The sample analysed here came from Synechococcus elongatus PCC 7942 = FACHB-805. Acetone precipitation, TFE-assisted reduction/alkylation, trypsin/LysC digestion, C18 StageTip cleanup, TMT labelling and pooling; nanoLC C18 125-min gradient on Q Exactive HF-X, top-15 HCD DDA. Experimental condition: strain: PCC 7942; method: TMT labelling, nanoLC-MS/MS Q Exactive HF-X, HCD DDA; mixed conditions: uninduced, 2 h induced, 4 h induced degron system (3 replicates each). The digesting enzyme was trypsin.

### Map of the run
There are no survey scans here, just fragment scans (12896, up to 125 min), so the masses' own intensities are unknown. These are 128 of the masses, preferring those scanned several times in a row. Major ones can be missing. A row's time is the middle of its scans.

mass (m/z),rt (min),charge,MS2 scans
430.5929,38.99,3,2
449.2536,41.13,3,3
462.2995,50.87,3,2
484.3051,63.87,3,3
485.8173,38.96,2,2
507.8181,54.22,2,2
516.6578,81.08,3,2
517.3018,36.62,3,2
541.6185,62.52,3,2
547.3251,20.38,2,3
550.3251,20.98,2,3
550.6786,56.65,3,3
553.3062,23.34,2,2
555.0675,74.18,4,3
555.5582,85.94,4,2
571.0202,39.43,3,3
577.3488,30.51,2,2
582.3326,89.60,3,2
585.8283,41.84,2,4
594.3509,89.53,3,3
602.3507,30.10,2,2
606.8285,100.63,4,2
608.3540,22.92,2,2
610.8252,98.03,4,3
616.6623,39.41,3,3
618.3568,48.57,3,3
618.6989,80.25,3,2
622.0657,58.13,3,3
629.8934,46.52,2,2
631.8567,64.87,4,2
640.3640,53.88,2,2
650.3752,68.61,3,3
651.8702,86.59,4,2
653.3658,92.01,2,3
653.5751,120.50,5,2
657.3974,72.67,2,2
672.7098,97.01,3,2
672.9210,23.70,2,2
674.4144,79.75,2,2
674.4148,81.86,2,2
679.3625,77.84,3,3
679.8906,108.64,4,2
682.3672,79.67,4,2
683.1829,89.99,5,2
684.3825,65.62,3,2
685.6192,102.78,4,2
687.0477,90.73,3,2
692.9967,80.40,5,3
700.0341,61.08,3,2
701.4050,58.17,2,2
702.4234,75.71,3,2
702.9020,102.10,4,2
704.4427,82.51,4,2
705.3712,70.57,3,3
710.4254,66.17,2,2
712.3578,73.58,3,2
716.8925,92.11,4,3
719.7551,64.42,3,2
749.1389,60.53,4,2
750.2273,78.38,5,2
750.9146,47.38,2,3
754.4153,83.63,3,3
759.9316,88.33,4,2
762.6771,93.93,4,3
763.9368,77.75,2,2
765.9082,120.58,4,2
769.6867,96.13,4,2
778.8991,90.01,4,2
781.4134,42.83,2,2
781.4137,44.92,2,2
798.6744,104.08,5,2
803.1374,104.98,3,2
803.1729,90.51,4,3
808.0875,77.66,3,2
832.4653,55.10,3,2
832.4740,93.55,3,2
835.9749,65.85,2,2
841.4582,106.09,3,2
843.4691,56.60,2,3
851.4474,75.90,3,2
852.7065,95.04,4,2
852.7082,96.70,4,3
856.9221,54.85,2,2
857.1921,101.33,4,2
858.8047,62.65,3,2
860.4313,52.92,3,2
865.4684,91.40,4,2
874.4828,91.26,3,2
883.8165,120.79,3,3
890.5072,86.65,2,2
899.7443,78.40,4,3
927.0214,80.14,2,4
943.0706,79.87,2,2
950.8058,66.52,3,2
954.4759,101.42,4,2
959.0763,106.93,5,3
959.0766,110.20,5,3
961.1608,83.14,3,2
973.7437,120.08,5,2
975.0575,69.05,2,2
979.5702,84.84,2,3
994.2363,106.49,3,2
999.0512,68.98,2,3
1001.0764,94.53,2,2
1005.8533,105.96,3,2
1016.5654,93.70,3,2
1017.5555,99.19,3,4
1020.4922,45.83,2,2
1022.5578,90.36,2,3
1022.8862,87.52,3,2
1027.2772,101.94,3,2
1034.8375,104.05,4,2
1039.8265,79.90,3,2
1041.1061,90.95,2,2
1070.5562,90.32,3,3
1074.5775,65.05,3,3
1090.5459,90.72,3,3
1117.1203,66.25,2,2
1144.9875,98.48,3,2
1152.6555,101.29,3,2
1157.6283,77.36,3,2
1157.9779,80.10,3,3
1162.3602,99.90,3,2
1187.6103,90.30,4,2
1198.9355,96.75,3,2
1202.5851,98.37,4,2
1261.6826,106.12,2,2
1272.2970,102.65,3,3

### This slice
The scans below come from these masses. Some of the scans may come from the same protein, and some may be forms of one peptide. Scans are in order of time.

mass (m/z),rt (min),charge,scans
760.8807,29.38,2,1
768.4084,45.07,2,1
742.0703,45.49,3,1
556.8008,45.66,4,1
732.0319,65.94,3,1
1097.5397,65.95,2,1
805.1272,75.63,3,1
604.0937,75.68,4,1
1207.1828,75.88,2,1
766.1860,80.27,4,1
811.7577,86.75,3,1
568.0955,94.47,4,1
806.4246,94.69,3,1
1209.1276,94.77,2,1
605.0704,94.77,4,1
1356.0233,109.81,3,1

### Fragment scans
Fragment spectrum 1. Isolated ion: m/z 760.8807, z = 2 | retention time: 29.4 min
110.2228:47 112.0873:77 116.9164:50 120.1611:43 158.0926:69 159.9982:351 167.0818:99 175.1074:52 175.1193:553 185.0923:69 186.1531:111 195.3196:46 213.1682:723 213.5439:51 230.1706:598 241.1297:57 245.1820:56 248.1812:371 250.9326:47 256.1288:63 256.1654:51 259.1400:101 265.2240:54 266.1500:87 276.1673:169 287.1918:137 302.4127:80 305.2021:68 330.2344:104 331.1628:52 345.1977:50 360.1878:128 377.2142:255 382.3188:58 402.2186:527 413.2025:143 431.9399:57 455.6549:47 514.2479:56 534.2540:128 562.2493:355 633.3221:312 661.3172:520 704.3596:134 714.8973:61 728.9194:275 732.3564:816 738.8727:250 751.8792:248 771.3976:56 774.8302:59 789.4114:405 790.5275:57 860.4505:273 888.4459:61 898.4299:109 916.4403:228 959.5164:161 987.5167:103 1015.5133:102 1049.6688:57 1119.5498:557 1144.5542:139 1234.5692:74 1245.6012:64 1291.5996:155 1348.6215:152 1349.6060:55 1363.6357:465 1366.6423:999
Peptide: (tmt)-GDC(cam)VAPSVETTR (almost certain)
Assignments:
175.1193 y1
276.1673 y2
377.2142 y3
789.4114 y7
860.4505 y8
959.5164 y9
1119.5498 y10
1234.5692 y11
287.1918 b1
402.2186 b2
562.2493 b3
661.3172 b4
732.3564 b5
916.4403 b7
1015.5133 b8
1144.5542 b9
1245.6012 b10
158.0926 y1-17
259.1400 y2-17
360.1878 y3-17
771.3976 y7-18
898.4299 b7-18
534.2540 a3
633.3221 a4
704.3596 a5
888.4459 a7
987.5167 a8
751.8792 precursor-18^2
167.0818 internal PS-18
185.0923 internal PS
256.1288 internal APS
413.2025 internal PSVE
514.2479 internal PSVET
112.0873 imm(R-17)
230.1706 intact tag

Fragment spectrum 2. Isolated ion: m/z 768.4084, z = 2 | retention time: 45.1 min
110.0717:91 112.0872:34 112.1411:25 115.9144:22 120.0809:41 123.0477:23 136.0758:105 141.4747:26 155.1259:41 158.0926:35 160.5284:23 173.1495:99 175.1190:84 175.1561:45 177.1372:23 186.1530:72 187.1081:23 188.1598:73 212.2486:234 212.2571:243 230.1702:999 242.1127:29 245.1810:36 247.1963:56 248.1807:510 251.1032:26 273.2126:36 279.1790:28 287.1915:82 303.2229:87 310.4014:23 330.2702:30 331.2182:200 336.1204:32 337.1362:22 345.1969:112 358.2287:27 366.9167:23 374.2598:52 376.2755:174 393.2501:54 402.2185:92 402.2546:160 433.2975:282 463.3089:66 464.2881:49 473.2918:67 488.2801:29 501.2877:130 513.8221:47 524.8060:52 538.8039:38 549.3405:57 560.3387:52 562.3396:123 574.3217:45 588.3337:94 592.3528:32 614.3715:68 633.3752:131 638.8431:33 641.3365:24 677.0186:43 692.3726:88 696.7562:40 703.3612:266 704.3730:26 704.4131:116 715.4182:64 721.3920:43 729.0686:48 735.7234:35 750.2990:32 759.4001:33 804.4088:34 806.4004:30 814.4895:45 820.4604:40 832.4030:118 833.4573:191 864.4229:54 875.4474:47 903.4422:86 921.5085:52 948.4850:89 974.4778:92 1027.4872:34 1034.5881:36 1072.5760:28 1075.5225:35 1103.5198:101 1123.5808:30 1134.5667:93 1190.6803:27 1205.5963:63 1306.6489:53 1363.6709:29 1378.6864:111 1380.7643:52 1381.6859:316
Peptide: (tmt)-TAWDEAAEGK(tmt) (almost certain)
Assignments:
376.2755 y1
433.2975 y2
562.3396 y3
633.3752 y4
704.4131 y5
833.4573 y6
948.4850 y7
1134.5667 y8
1205.5963 y9
331.2182 b1
402.2546 b2
588.3337 b3
703.3612 b4
832.4030 b5
903.4422 b6
974.4778 b7
1103.5198 b8
303.2229 a1
374.2598 a2
560.3387 a3
804.4088 a5
875.4474 a6
1075.5225 a8
759.4001 precursor-18^2
230.1702 intact tag

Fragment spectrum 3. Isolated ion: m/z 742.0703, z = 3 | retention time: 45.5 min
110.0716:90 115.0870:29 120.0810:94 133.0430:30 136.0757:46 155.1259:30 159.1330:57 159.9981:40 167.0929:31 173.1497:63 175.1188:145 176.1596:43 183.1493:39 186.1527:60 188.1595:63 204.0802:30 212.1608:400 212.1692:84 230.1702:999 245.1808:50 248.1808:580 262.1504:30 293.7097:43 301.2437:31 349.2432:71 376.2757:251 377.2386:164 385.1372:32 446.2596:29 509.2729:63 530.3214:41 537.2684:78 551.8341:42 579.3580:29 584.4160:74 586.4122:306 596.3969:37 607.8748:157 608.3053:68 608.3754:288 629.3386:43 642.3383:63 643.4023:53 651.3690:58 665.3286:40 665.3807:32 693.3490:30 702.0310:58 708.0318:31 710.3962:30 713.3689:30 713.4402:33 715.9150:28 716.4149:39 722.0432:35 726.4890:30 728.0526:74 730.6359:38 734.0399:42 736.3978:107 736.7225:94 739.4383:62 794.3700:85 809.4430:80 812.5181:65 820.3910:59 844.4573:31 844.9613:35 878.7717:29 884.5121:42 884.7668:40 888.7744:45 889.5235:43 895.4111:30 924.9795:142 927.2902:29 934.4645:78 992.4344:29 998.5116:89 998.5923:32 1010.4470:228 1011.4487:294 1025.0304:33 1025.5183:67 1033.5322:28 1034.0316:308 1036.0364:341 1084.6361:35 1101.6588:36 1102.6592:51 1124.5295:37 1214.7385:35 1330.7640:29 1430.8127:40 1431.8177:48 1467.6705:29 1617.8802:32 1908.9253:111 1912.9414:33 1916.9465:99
Peptide: (tmt)-FC(cam)AGETDISNASRPIK(tmt) (almost certain)
Assignments:
376.2757 y1
245.1808 y2^2
586.4122 y3
293.7097 y3^2
1101.6588 y8
1214.7385 y9
607.8748 y9^2
665.3807 y10^2
1430.8127 y11
715.9150 y11^2
844.4573 y14^2
377.2386 b1
537.2684 b2
608.3053 b3
665.3286 b4
794.3700 b5
895.4111 b6
1010.4470 b7
812.5181 y5-17
1084.6361 y8-17
992.4344 b7-18
349.2432 a1
509.2729 a2
736.3978 precursor-17^3
120.0810 imm(F)
133.0430 imm(C(cam))
230.1702 intact tag
716.4149 y11^2 13C
844.9613 y14^2 13C
1431.8177 y11 13C

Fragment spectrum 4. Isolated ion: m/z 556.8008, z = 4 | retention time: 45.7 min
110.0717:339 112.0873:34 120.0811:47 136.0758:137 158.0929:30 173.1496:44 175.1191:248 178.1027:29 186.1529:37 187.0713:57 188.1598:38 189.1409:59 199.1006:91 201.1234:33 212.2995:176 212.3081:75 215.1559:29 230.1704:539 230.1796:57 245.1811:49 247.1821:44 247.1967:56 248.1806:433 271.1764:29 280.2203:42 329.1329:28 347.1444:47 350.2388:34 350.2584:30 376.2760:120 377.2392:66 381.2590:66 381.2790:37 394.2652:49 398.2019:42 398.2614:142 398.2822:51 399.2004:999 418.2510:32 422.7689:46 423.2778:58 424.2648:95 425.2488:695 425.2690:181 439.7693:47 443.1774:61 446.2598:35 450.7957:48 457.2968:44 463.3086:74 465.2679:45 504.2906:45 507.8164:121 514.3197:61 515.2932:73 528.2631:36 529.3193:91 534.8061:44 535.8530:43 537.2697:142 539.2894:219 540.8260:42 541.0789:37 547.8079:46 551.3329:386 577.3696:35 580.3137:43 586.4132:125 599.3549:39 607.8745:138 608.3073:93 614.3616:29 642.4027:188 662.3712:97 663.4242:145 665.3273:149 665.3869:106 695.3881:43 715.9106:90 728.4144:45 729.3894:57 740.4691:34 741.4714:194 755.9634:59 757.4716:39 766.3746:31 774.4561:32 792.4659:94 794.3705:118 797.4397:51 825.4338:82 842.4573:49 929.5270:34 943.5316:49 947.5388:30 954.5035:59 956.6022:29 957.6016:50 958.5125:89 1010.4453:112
The same neutral mass as scan 3, at another charge and at about the same time. The peaks in common include that scan's b5, b7, y1, y2^2, y3, y9^2, y10^2 and y11^2.
Peptide: (tmt)-FC(cam)AGETDISNASRPIK(tmt) (almost certain)
Assignments:
376.2760 y1
245.1811 y2^2
586.4132 y3
450.7957 y6^2
507.8164 y7^2
551.3329 y8^2
607.8745 y9^2
665.3869 y10^2
715.9106 y11^2
377.2392 b1
537.2697 b2
608.3073 b3
665.3273 b4
794.3705 b5
1010.4453 b7
580.3137 a3
766.3746 a5
112.0873 imm(R-17)
120.0811 imm(F)
230.1704 intact tag
Likely co-fragmented peptide: (tmt)-AGVGVDNVDVPAATR [z=3] - y1 175.1191, b3 457.2968, b4 514.3197, y5 515.2932, y6 614.3616, b6 728.4144, y7 729.3894, b7 842.4573

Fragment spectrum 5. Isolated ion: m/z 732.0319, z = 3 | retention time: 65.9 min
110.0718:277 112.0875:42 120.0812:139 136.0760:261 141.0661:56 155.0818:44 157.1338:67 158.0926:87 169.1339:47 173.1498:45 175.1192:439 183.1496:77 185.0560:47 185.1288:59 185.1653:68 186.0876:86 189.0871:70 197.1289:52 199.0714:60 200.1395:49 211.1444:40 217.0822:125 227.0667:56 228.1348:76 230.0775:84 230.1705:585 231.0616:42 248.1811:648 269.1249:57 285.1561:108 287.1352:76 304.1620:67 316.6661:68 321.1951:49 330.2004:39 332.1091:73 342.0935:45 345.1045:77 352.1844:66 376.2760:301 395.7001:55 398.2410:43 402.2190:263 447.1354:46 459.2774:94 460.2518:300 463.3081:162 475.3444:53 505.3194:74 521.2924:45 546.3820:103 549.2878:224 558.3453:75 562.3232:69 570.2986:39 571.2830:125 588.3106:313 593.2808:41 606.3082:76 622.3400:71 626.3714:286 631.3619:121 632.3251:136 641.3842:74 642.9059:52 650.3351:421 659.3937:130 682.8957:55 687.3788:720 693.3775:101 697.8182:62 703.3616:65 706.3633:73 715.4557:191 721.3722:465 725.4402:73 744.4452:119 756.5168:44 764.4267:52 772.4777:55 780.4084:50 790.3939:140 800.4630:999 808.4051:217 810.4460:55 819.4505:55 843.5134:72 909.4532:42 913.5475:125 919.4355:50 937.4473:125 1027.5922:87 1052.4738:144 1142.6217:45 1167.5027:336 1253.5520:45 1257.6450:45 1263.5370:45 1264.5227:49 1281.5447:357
Peptide: (tmt)-GDFTASEDDNIIVQGVER (almost certain)
Assignments:
175.1192 y1
304.1620 y2
460.2518 y4
588.3106 y5
687.3788 y6
800.4630 y7
913.5475 y8
1027.5922 y9
1142.6217 y10
1257.6450 y11
402.2190 b2
549.2878 b3
650.3351 b4
721.3722 b5
808.4051 b6
937.4473 b7
1052.4738 b8
1167.5027 b9
1281.5447 b10
158.0926 y1-17
287.1352 y2-17
570.2986 y5-18
571.2830 y5-17
632.3251 b4-18
703.3616 b5-18
790.3939 b6-18
919.4355 b7-18
1263.5370 b10-18
1264.5227 b10-17
521.2924 a3
622.3400 a4
693.3775 a5
780.4084 a6
909.4532 a7
1253.5520 a10
186.0876 internal QG
189.0871 internal SE-28
199.0714 internal SE-18
200.1395 internal NI-28
217.0822 internal SE
228.1348 internal NI
230.0775 internal DN
231.0616 internal DD
285.1561 internal VQG
332.1091 internal SED
345.1045 internal DDN
398.2410 internal IVQG
447.1354 internal SEDD
112.0875 imm(R-17)
120.0812 imm(F)
230.1705 intact tag

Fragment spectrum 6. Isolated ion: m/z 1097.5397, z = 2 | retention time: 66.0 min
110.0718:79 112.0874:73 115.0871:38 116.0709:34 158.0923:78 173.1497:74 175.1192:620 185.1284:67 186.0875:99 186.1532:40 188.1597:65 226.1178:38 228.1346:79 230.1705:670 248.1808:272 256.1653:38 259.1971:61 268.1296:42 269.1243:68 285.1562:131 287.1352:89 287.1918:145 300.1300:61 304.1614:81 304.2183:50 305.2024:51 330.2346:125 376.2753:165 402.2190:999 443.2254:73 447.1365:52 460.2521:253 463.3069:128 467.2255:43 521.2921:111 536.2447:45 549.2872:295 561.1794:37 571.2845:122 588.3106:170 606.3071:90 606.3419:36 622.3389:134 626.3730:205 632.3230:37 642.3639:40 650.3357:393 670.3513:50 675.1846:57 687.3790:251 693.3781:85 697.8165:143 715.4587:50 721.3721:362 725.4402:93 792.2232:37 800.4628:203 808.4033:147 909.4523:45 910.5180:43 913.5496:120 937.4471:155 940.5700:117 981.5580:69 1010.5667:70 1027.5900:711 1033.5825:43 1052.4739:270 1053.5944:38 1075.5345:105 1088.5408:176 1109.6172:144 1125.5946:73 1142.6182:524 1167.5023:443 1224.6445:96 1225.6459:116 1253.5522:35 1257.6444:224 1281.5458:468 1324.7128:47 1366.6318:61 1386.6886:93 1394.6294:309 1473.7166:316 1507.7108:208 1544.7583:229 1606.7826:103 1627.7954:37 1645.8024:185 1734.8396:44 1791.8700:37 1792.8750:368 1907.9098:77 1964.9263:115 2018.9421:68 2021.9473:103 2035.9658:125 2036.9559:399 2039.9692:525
The same neutral mass as scan 5, in a different charge state and at about the same time. The peaks in common include scan 5's y4, y5, y6, y7, y8, y9, y10 and y11.
Peptide: (tmt)-GDFTASEDDNIIVQGVER (almost certain)
Assignments:
175.1192 y1
304.1614 y2
460.2521 y4
588.3106 y5
687.3790 y6
800.4628 y7
913.5496 y8
1027.5900 y9
1142.6182 y10
1257.6444 y11
1386.6886 y12
1473.7166 y13
1544.7583 y14
1645.8024 y15
1792.8750 y16
1907.9098 y17
287.1918 b1
402.2190 b2
549.2872 b3
650.3357 b4
721.3721 b5
808.4033 b6
937.4471 b7
1052.4739 b8
1167.5023 b9
1281.5458 b10
1394.6294 b11
1507.7108 b12
1606.7826 b13
1734.8396 b14
1791.8700 b15
158.0923 y1-17
287.1352 y2-17
443.2254 y4-17
571.2845 y5-17
670.3513 y6-17
1010.5667 y9-17
1125.5946 y10-17
1627.7954 y15-18
632.3230 b4-18
259.1971 a1
521.2921 a3
622.3389 a4
693.3781 a5
909.4523 a7
1253.5522 a10
1366.6318 a11
1088.5408 precursor-18^2
186.0875 internal QG
228.1346 internal NI
285.1562 internal VQG
447.1365 internal SEDD
112.0874 imm(R-17)
230.1705 intact tag

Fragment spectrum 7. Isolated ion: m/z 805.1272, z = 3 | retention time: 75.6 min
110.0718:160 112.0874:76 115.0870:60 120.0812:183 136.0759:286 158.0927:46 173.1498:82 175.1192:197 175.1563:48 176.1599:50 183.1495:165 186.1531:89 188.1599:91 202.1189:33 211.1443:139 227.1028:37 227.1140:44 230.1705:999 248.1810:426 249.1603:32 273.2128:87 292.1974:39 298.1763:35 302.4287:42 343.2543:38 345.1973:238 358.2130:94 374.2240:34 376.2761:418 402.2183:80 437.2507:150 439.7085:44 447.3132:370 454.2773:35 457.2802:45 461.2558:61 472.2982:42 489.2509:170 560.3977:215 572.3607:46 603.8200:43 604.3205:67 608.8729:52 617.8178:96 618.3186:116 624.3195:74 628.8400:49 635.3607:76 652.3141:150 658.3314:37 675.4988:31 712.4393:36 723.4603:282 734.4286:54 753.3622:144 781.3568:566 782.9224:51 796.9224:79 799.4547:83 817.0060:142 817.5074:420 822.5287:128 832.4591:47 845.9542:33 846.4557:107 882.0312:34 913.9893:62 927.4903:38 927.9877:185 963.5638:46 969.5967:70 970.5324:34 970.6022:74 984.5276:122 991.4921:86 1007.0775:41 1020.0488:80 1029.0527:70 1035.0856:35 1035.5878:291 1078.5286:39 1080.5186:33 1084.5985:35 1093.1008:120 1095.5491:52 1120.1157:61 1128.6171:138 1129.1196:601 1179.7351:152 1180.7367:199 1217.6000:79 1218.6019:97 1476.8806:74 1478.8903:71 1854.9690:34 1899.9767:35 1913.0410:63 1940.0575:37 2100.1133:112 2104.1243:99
Peptide: (tmt)-DGSYEPLSRPLFVYIAK(tmt) (almost certain)
Assignments:
376.2761 y1
447.3132 y2
560.3977 y3
723.4603 y4
822.5287 y5
969.5967 y6
1179.7351 y8
817.0060 y12^2
1035.0856 y16^2
345.1973 b1
402.2183 b2
489.2509 b3
652.3141 b4
781.3568 b5
991.4921 b7
1078.5286 b8
617.8178 b9^2
845.9542 b13^2
927.4903 b14^2
1217.6000 b9-17
374.2240 a2
461.2558 a3
624.3195 a4
753.3622 a5
799.4547 precursor-17^3
298.1763 internal PLS
358.2130 internal PLF
454.2773 internal PLSR
457.2802 internal PLFV
112.0874 imm(R-17)
120.0812 imm(F)
136.0759 imm(Y)
230.1705 intact tag
618.3186 b9^2 13C
970.6022 y6 13C
1180.7367 y8 13C
1218.6019 b9-17 13C

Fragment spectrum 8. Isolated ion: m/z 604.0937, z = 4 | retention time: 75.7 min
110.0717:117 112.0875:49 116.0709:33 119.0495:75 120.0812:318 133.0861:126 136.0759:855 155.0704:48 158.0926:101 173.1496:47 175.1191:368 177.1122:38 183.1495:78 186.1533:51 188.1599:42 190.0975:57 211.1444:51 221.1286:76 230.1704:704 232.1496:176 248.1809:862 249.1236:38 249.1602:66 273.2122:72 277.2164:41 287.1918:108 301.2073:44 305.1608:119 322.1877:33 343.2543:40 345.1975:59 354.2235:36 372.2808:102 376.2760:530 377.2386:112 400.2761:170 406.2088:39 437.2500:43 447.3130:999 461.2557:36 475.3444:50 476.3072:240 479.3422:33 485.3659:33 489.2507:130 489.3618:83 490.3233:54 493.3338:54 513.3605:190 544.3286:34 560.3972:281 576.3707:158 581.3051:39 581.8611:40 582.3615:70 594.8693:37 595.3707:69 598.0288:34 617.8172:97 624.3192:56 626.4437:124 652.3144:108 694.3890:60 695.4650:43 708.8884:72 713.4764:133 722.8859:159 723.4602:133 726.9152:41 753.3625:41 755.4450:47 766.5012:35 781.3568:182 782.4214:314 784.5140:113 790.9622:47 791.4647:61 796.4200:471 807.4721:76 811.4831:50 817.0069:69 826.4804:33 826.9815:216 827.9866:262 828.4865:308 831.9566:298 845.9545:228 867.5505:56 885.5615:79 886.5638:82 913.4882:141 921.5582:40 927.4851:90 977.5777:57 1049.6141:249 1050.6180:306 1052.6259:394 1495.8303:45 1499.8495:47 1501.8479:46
Same neutral mass as scan 7, in a different charge state and at about the same time. Recurring here: scan 7's b9^2, b13^2, b14^2, y1, y2, y3, y4 and y12^2.
Peptide: (tmt)-DGSYEPLSRPLFVYIAK(tmt) (almost certain)
Assignments:
376.2760 y1
447.3130 y2
560.3972 y3
723.4602 y4
817.0069 y12^2
345.1975 b1
489.2507 b3
652.3144 b4
781.3568 b5
617.8172 b9^2
722.8859 b11^2
796.4200 b12^2
845.9545 b13^2
927.4851 b14^2
581.8611 y8-17^2
461.2557 a3
624.3192 a4
753.3625 a5
112.0875 imm(R-17)
120.0812 imm(F)
136.0759 imm(Y)
230.1704 intact tag
Likely co-fragmented peptide: (tmt)-GLLLSATFR [z=2] - y1 175.1191, y2 322.1877, b2 400.2761, b3 513.3605, y5 581.3051, b4 626.4437, y6 694.3890, b5 713.4764, b6 784.5140, y7 807.4721, b7 885.5615

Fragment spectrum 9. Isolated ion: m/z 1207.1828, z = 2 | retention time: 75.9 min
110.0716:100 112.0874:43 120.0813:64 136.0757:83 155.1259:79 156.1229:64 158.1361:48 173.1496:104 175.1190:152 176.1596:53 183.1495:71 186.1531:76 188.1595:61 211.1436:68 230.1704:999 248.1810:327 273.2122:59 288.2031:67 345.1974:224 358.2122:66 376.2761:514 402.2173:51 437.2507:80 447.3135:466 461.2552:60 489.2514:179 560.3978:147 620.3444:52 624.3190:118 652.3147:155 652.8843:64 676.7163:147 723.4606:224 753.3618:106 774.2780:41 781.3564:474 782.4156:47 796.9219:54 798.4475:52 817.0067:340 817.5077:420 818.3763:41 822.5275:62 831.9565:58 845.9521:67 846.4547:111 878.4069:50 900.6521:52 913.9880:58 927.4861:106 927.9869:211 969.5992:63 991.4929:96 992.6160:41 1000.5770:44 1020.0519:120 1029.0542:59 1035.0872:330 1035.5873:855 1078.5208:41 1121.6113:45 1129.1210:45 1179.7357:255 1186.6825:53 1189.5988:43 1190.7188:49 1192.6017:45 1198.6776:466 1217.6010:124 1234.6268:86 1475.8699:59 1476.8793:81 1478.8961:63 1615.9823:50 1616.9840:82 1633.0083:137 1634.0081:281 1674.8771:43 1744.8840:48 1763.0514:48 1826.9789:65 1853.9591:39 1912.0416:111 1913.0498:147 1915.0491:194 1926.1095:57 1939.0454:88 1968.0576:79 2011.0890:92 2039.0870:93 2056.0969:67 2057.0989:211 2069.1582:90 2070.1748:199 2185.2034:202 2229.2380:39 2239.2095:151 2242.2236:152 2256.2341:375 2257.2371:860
The same neutral mass as scan 8, in a different charge state and at about the same time. The peaks in common include scan 8's b5, b13^2, b14^2, y1, y2, y3, y4 and y12^2.
Peptide: (tmt)-DGSYEPLSRPLFVYIAK(tmt) (almost certain)
Assignments:
376.2761 y1
447.3135 y2
560.3978 y3
723.4606 y4
822.5275 y5
969.5992 y6
1179.7357 y8
1633.0083 y12
817.0067 y12^2
2069.1582 y16
1035.0872 y16^2
345.1974 b1
402.2173 b2
489.2514 b3
652.3147 b4
781.3564 b5
878.4069 b6
991.4929 b7
1078.5208 b8
1234.6268 b9
845.9521 b13^2
1853.9591 b14
927.4861 b14^2
1615.9823 y12-17
1217.6010 b9-17
461.2552 a3
624.3190 a4
753.3618 a5
1198.6776 precursor-17^2
358.2122 internal PLF
620.3444 internal PLFVY
112.0874 imm(R-17)
120.0813 imm(F)
136.0757 imm(Y)
230.1704 intact tag
817.5077 y12^2 13C
846.4547 b13^2 13C
927.9869 b14^2 13C
1616.9840 y12-17 13C
2070.1748 y16 13C

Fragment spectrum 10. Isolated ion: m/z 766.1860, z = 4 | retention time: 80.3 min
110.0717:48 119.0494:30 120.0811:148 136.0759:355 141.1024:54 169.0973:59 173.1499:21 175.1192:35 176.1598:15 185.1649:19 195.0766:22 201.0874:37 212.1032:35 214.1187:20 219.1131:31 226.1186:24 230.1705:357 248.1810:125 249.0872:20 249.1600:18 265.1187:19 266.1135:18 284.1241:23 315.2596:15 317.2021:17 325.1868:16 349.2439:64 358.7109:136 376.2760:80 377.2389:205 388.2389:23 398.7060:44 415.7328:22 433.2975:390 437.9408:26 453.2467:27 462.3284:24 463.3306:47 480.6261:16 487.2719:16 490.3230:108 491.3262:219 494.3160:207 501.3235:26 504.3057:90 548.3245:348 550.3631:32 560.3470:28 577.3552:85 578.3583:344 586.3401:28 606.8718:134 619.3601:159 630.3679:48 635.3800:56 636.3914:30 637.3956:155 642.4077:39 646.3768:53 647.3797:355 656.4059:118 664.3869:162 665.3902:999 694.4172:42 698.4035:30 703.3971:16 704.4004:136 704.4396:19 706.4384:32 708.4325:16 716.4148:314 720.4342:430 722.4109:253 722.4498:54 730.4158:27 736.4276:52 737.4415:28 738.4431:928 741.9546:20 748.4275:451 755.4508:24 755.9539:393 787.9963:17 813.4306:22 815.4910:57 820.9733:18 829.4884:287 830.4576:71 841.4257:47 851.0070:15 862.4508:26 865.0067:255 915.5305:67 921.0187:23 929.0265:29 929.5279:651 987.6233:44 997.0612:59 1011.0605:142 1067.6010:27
Peptide: (tmt)-SALEK(tmt)PQVQAFAEYLVNPANGK(tmt) (almost certain)
Assignments:
376.2760 y1
433.2975 y2
317.2021 b1
388.2389 b2
501.3235 b3
630.3679 b4
987.6233 b5
494.3160 b5^2
606.8718 b7^2
656.4059 b8^2
720.4342 b9^2
755.9539 b10^2
865.0067 b12^2
929.5279 b13^2
1011.0605 b14^2
1067.6010 b15^2
698.4035 y5-17
820.9733 b11-17^2
921.0187 b13-17^2
325.1868 internal PQV
453.2467 internal PQVQ
120.0811 imm(F)
136.0759 imm(Y)
230.1705 intact tag

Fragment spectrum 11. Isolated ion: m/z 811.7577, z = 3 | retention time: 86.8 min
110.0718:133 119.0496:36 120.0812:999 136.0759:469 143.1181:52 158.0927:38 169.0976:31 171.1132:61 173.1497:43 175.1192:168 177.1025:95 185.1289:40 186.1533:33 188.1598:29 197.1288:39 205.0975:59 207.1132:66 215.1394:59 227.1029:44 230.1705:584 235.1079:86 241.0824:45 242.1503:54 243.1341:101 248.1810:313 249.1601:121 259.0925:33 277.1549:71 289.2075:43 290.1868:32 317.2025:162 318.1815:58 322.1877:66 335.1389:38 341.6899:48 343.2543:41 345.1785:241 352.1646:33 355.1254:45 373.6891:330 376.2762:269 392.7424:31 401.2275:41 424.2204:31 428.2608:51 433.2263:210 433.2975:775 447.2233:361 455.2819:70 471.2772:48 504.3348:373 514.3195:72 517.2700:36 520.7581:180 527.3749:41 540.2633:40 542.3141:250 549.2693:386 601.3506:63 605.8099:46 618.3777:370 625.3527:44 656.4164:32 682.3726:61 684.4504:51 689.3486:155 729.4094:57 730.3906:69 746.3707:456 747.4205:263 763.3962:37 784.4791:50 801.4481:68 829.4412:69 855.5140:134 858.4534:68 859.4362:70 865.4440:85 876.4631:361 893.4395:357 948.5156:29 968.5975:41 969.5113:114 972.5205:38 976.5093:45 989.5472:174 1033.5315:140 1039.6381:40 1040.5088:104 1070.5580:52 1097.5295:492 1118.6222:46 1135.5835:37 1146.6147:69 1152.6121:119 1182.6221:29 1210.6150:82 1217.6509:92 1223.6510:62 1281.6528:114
Peptide: (tmt)-SPGAM(ox)GFFGLAYLEENAGK(tmt) (almost certain)
Assignments:
376.2762 y1
433.2975 y2
504.3348 y3
618.3777 y4
747.4205 y5
876.4631 y6
989.5472 y7
1152.6121 y8
1223.6510 y9
317.2025 b1
471.2772 b3
542.3141 b4
689.3486 b5
746.3707 b6
893.4395 b7
1040.5088 b8
1097.5295 b9
1210.6150 b10
1281.6528 b11
601.3506 y4-17
729.4094 y5-18
730.3906 y5-17
858.4534 y6-18
859.4362 y6-17
972.5205 y7-17
1135.5835 y8-17
625.3527 b5-64
682.3726 b6-64
829.4412 b7-64
976.5093 b8-64
1033.5315 b9-64
1146.6147 b10-64
1217.6509 b11-64
289.2075 a1
514.3195 a4
865.4440 a7
1182.6221 a10
143.1181 internal GL-28
171.1132 internal GL
177.1025 internal GF-28
185.1289 internal LA
205.0975 internal GF
207.1132 internal AY-28
215.1394 internal LE-28
235.1079 internal AY
241.0824 internal EE-18
242.1503 internal GLA
243.1341 internal LE
249.1601 internal YL-28
259.0925 internal EE
277.1549 internal YL
318.1815 internal FGL
352.1646 internal GFF
120.0812 imm(F)
136.0759 imm(Y)
230.1705 intact tag
Likely co-fragmented peptide: (tmt)-LLAEQAIALNVTPAAAANLADR [z=3] - y1 175.1192, b3 527.3749, b4 656.4164, b5 784.4791, b6 855.5140, b7 968.5975, y10 969.5113, b8 1039.6381, y11 1070.5580

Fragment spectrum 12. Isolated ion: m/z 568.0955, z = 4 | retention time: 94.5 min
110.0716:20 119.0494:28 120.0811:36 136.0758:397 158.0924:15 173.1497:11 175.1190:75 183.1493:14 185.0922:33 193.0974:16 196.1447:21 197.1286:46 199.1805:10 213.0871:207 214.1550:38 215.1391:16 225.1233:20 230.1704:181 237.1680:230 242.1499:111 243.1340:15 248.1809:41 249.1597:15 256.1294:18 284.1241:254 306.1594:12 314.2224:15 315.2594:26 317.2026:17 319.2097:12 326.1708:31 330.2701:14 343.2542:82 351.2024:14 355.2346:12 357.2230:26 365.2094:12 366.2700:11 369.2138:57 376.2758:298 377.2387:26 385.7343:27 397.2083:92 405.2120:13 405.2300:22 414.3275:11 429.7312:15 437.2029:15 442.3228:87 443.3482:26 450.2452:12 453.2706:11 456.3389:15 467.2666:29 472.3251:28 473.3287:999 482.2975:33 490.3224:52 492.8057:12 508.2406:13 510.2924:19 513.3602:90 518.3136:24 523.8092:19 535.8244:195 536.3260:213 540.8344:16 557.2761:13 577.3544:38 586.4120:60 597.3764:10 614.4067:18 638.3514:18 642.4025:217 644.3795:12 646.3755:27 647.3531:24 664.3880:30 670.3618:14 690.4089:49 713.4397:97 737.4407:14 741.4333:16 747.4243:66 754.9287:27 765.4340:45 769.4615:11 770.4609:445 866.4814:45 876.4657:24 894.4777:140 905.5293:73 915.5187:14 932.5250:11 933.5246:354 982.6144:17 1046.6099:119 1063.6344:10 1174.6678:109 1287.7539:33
Peptide: (tmt)-LVAEAGYIQLPDALLPK(tmt) (almost certain)
Assignments:
376.2758 y1
473.3287 y2
237.1680 y2^2
586.4120 y3
982.6144 y7
343.2542 b1
442.3228 b2
513.3602 b3
642.4025 b4
713.4397 b5
770.4609 b6
933.5246 b7
1046.6099 b8
1174.6678 b9
1287.7539 b10
915.5187 b7-18
315.2594 a1
414.3275 a2
614.4067 a4
905.5293 a7
185.0922 internal PD-28
213.0871 internal PD
214.1550 internal IQ-28
242.1499 internal IQ
284.1241 internal PDA
326.1708 internal LPD
355.2346 internal IQL
397.2083 internal LPDA
405.2120 internal YIQ
510.2924 internal PDALL
136.0758 imm(Y)
230.1704 intact tag

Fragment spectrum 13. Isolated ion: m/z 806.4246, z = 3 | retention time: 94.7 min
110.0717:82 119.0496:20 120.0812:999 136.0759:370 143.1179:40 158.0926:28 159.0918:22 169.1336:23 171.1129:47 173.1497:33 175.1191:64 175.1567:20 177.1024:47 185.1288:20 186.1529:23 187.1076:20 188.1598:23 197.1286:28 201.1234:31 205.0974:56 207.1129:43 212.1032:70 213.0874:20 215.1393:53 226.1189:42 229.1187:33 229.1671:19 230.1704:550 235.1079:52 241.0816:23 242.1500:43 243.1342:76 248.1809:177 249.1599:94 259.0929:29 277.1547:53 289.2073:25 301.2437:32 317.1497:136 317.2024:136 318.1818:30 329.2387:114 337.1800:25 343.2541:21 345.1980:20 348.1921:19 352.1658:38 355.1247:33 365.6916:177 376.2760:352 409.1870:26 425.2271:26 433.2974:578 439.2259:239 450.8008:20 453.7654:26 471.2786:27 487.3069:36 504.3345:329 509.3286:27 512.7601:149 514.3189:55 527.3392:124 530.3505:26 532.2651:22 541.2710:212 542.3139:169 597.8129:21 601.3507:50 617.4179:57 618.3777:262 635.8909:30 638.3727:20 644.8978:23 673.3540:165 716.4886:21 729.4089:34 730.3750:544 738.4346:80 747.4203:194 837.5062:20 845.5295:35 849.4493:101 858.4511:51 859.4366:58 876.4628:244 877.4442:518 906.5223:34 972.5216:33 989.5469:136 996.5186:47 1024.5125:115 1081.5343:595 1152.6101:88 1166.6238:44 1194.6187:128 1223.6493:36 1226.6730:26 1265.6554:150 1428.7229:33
Against scan 11, the neutral mass is about 16.00 Da lighter. Recurring here: scan 11's y2, y3, y4, y5, y6, y7, y8 and y9. Moved by the same mass: scan 11's b5 to 673.3540, b6 to 730.3750, b7 to 877.4442, b8 to 1024.5125, b9 to 1081.5343.
Peptide: (tmt)-SPGAMGFFGLAYLEENAGK(tmt) (almost certain)
Assignments:
376.2760 y1
433.2974 y2
504.3345 y3
618.3777 y4
747.4203 y5
876.4628 y6
989.5469 y7
1152.6101 y8
1223.6493 y9
317.2024 b1
471.2786 b3
542.3139 b4
673.3540 b5
730.3750 b6
877.4442 b7
1024.5125 b8
1081.5343 b9
1194.6187 b10
1265.6554 b11
1428.7229 b12
487.3069 y3-17
601.3507 y4-17
729.4089 y5-18
858.4511 y6-18
972.5216 y7-17
859.4366 b7-18
289.2073 a1
514.3189 a4
849.4493 a7
996.5186 a8
1166.6238 a10
143.1179 internal GL-28
171.1129 internal GL
177.1024 internal GF-28
185.1288 internal LA
205.0974 internal GF
207.1129 internal AY-28
215.1393 internal LE-28
226.1189 internal PGA
235.1079 internal AY
241.0816 internal EE-18
242.1500 internal GLA
243.1342 internal LE
249.1599 internal YL-28
259.0929 internal EE
277.1547 internal YL
318.1818 internal FGL
348.1921 internal LAY
352.1658 internal GFF
409.1870 internal GFFG
120.0812 imm(F)
136.0759 imm(Y)
230.1704 intact tag

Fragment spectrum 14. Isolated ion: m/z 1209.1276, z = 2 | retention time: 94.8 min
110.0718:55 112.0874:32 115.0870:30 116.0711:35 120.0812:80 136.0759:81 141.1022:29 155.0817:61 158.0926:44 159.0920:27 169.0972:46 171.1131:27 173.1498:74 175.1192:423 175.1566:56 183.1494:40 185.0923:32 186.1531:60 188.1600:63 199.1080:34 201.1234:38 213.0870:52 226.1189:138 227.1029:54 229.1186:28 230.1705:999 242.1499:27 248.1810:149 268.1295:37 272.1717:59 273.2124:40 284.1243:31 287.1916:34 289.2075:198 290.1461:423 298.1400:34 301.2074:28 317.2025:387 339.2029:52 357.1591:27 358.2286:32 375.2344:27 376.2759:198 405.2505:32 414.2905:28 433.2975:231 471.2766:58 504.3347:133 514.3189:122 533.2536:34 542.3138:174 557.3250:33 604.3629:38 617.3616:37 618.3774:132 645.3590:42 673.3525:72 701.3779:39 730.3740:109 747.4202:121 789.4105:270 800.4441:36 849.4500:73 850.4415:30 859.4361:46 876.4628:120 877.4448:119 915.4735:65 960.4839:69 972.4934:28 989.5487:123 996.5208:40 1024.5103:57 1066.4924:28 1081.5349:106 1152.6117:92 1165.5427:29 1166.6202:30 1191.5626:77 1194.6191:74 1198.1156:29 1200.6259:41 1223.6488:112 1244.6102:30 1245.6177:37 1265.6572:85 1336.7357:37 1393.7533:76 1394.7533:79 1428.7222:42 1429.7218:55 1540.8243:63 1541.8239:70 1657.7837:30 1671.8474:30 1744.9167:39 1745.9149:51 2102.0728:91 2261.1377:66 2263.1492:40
The same neutral mass as scan 13, at another charge and at about the same time. Recurring here: scan 13's y2, y3, y4, y5, y6, y7, y8 and y9.
Peptide: (tmt)-SPGAMGFFGLAYLEENAGK(tmt) (almost certain)
Assignments:
376.2759 y1
433.2975 y2
504.3347 y3
618.3774 y4
747.4202 y5
876.4628 y6
989.5487 y7
1152.6117 y8
1223.6488 y9
1336.7357 y10
1393.7533 y11
1540.8243 y12
1744.9167 y14
317.2025 b1
471.2766 b3
542.3138 b4
673.3525 b5
730.3740 b6
877.4448 b7
1024.5103 b8
1081.5349 b9
1194.6191 b10
1265.6572 b11
1428.7222 b12
859.4361 b7-18
289.2075 a1
514.3189 a4
645.3590 a5
849.4500 a7
996.5208 a8
1166.6202 a10
1200.6259 precursor-17^2
226.1189 internal PGA
242.1499 internal GLA
357.1591 internal PGAM
120.0812 imm(F)
136.0759 imm(Y)
230.1705 intact tag
1394.7533 y11 13C
1429.7218 b12 13C
1541.8239 y12 13C
1745.9149 y14 13C

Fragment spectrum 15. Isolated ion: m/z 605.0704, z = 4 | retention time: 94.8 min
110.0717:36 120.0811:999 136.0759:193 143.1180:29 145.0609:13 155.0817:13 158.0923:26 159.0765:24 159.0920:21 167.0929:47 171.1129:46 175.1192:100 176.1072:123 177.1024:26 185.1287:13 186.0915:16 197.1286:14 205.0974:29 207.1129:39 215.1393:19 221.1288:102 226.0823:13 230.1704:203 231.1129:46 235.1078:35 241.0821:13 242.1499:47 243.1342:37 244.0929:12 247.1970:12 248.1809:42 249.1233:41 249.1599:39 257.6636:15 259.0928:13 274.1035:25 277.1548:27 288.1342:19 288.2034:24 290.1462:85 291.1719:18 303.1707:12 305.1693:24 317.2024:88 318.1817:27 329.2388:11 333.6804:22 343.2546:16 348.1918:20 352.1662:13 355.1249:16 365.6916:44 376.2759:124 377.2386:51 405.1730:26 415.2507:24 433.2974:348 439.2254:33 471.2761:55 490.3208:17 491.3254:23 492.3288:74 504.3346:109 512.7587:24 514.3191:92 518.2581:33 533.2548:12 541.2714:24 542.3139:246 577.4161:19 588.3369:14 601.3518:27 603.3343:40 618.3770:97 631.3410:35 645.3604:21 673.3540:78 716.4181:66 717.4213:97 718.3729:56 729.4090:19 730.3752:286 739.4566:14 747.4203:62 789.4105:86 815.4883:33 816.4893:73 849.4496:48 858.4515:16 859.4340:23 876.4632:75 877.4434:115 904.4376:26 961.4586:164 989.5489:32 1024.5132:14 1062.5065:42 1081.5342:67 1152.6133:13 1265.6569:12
The same neutral mass as scan 13, in a different charge state and at about the same time. Recurring here: that scan's y1, y2, y3, y4, y5, y6, y7 and y8.
Peptide: (tmt)-SPGAMGFFGLAYLEENAGK(tmt) (almost certain)
Assignments:
376.2759 y1
433.2974 y2
504.3346 y3
618.3770 y4
747.4203 y5
876.4632 y6
989.5489 y7
1152.6133 y8
317.2024 b1
471.2761 b3
542.3139 b4
673.3540 b5
730.3752 b6
877.4434 b7
1024.5132 b8
1081.5342 b9
1265.6569 b11
601.3518 y4-17
729.4090 y5-18
858.4515 y6-18
859.4340 b7-18
514.3191 a4
645.3604 a5
849.4496 a7
143.1180 internal GL-28
155.0817 internal PG
171.1129 internal GL
177.1024 internal GF-28
185.1287 internal LA
205.0974 internal GF
207.1129 internal AY-28
215.1393 internal LE-28
226.0823 internal EN-18
235.1078 internal AY
241.0821 internal EE-18
242.1499 internal GLA
243.1342 internal LE
244.0929 internal EN
249.1599 internal YL-28
259.0928 internal EE
277.1548 internal YL
318.1817 internal FGL
348.1918 internal LAY
352.1662 internal GFF
120.0811 imm(F)
136.0759 imm(Y)
230.1704 intact tag

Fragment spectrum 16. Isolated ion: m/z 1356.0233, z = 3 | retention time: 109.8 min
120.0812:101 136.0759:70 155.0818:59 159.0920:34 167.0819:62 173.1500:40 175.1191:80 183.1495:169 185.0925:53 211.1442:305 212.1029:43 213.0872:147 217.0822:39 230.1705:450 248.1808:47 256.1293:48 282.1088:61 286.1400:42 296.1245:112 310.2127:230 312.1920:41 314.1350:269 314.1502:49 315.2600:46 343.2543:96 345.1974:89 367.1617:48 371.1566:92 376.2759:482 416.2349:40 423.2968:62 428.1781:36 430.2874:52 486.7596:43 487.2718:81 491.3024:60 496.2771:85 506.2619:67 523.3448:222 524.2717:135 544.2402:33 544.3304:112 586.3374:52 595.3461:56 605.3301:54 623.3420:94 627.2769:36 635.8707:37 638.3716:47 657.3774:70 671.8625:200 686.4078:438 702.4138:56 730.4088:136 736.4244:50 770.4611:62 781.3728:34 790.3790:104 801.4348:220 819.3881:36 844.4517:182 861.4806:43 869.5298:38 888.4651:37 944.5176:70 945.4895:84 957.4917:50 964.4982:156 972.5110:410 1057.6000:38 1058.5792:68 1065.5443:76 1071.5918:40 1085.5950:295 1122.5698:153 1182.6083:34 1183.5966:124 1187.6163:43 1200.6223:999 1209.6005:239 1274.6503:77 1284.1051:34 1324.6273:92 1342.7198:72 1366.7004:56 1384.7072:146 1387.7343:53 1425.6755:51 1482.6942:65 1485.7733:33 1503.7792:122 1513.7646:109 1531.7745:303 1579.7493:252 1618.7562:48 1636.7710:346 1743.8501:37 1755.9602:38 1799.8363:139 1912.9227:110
Peptide: (tmt)-ISNWNQIDPSFPDTPLVLYGPGTDSGTYDYFK(tmt) (highly likely)
Assignments:
376.2759 y1
523.3448 y2
686.4078 y3
801.4348 y4
964.4982 y5
1065.5443 y6
1122.5698 y7
1209.6005 y8
1324.6273 y9
1425.6755 y10
1482.6942 y11
1579.7493 y12
790.3790 y12^2
1636.7710 y13
1799.8363 y14
1912.9227 y15
343.2543 b1
430.2874 b2
544.3304 b3
730.4088 b4
844.4517 b5
972.5110 b6
1085.5950 b7
1200.6223 b8
1384.7072 b10
1531.7745 b11
1743.8501 b13
524.2717 y6-18^2
781.3728 y12-18^2
1618.7562 y13-18
1182.6083 b8-18
1183.5966 b8-17
1366.7004 b10-18
1513.7646 b11-18
315.2600 a1
702.4138 a4
944.5176 a6
1057.6000 a7
1503.7792 a11
155.0818 internal GP
167.0819 internal PS-18
183.1495 internal PL-28
185.0925 internal PS
211.1442 internal PL
212.1029 internal GPG
213.0872 internal DP
217.0822 internal DT
256.1293 internal PGT
296.1245 internal PDT-18
310.2127 internal PLV
312.1920 internal TPL
314.1350 internal PDT
371.1566 internal PGTD
423.2968 internal PLVL
544.2402 internal PSFPD
623.3420 internal PDTPLV
120.0812 imm(F)
136.0759 imm(Y)
159.0920 imm(W)
230.1705 intact tag

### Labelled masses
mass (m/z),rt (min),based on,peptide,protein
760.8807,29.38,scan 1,(tmt)-GDC(cam)VAPSVETTR,Phosphate-binding protein (Q31KE5)
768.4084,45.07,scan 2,(tmt)-TAWDEAAEGK(tmt),Phosphate-binding protein (Q31KE5)
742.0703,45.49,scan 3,(tmt)-FC(cam)AGETDISNASRPIK(tmt),Phosphate-binding protein (Q31KE5)
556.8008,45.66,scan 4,(tmt)-FC(cam)AGETDISNASRPIK(tmt),Phosphate-binding protein (Q31KE5)
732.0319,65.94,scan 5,(tmt)-GDFTASEDDNIIVQGVER,Phosphate-binding protein (Q31KE5)
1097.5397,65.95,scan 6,(tmt)-GDFTASEDDNIIVQGVER,Phosphate-binding protein (Q31KE5)
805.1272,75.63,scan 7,(tmt)-DGSYEPLSRPLFVYIAK(tmt),Phosphate-binding protein (Q31KE5)
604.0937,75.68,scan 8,(tmt)-DGSYEPLSRPLFVYIAK(tmt),Phosphate-binding protein (Q31KE5)
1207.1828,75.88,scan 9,(tmt)-DGSYEPLSRPLFVYIAK(tmt),Phosphate-binding protein (Q31KE5)
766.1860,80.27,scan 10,(tmt)-SALEK(tmt)PQVQAFAEYLVNPANGK(tmt),Phosphate-binding protein (Q31KE5)
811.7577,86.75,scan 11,(tmt)-SPGAM(ox)GFFGLAYLEENAGK(tmt),Phosphate-binding protein (Q31KE5)
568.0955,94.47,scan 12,(tmt)-LVAEAGYIQLPDALLPK(tmt),Phosphate-binding protein (Q31KE5)
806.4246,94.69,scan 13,(tmt)-SPGAMGFFGLAYLEENAGK(tmt),Phosphate-binding protein (Q31KE5)
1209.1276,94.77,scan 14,(tmt)-SPGAMGFFGLAYLEENAGK(tmt),Phosphate-binding protein (Q31KE5)
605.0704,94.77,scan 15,(tmt)-SPGAMGFFGLAYLEENAGK(tmt),Phosphate-binding protein (Q31KE5)
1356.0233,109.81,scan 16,(tmt)-ISNWNQIDPSFPDTPLVLYGPGTDSGTYDYFK(tmt),Phosphate-binding protein (Q31KE5)

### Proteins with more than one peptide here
- Scans 1, 2, 3, 4, 5, 6, 7, 8, 9, 10, 11, 12, 13, 14, 15 and 16: 9 peptides of Phosphate-binding protein (Synpcc7942_2444, Q31KE5). These scans cover residues 83-98, 143-184, 195-231 and 242-309 of its 337 residues.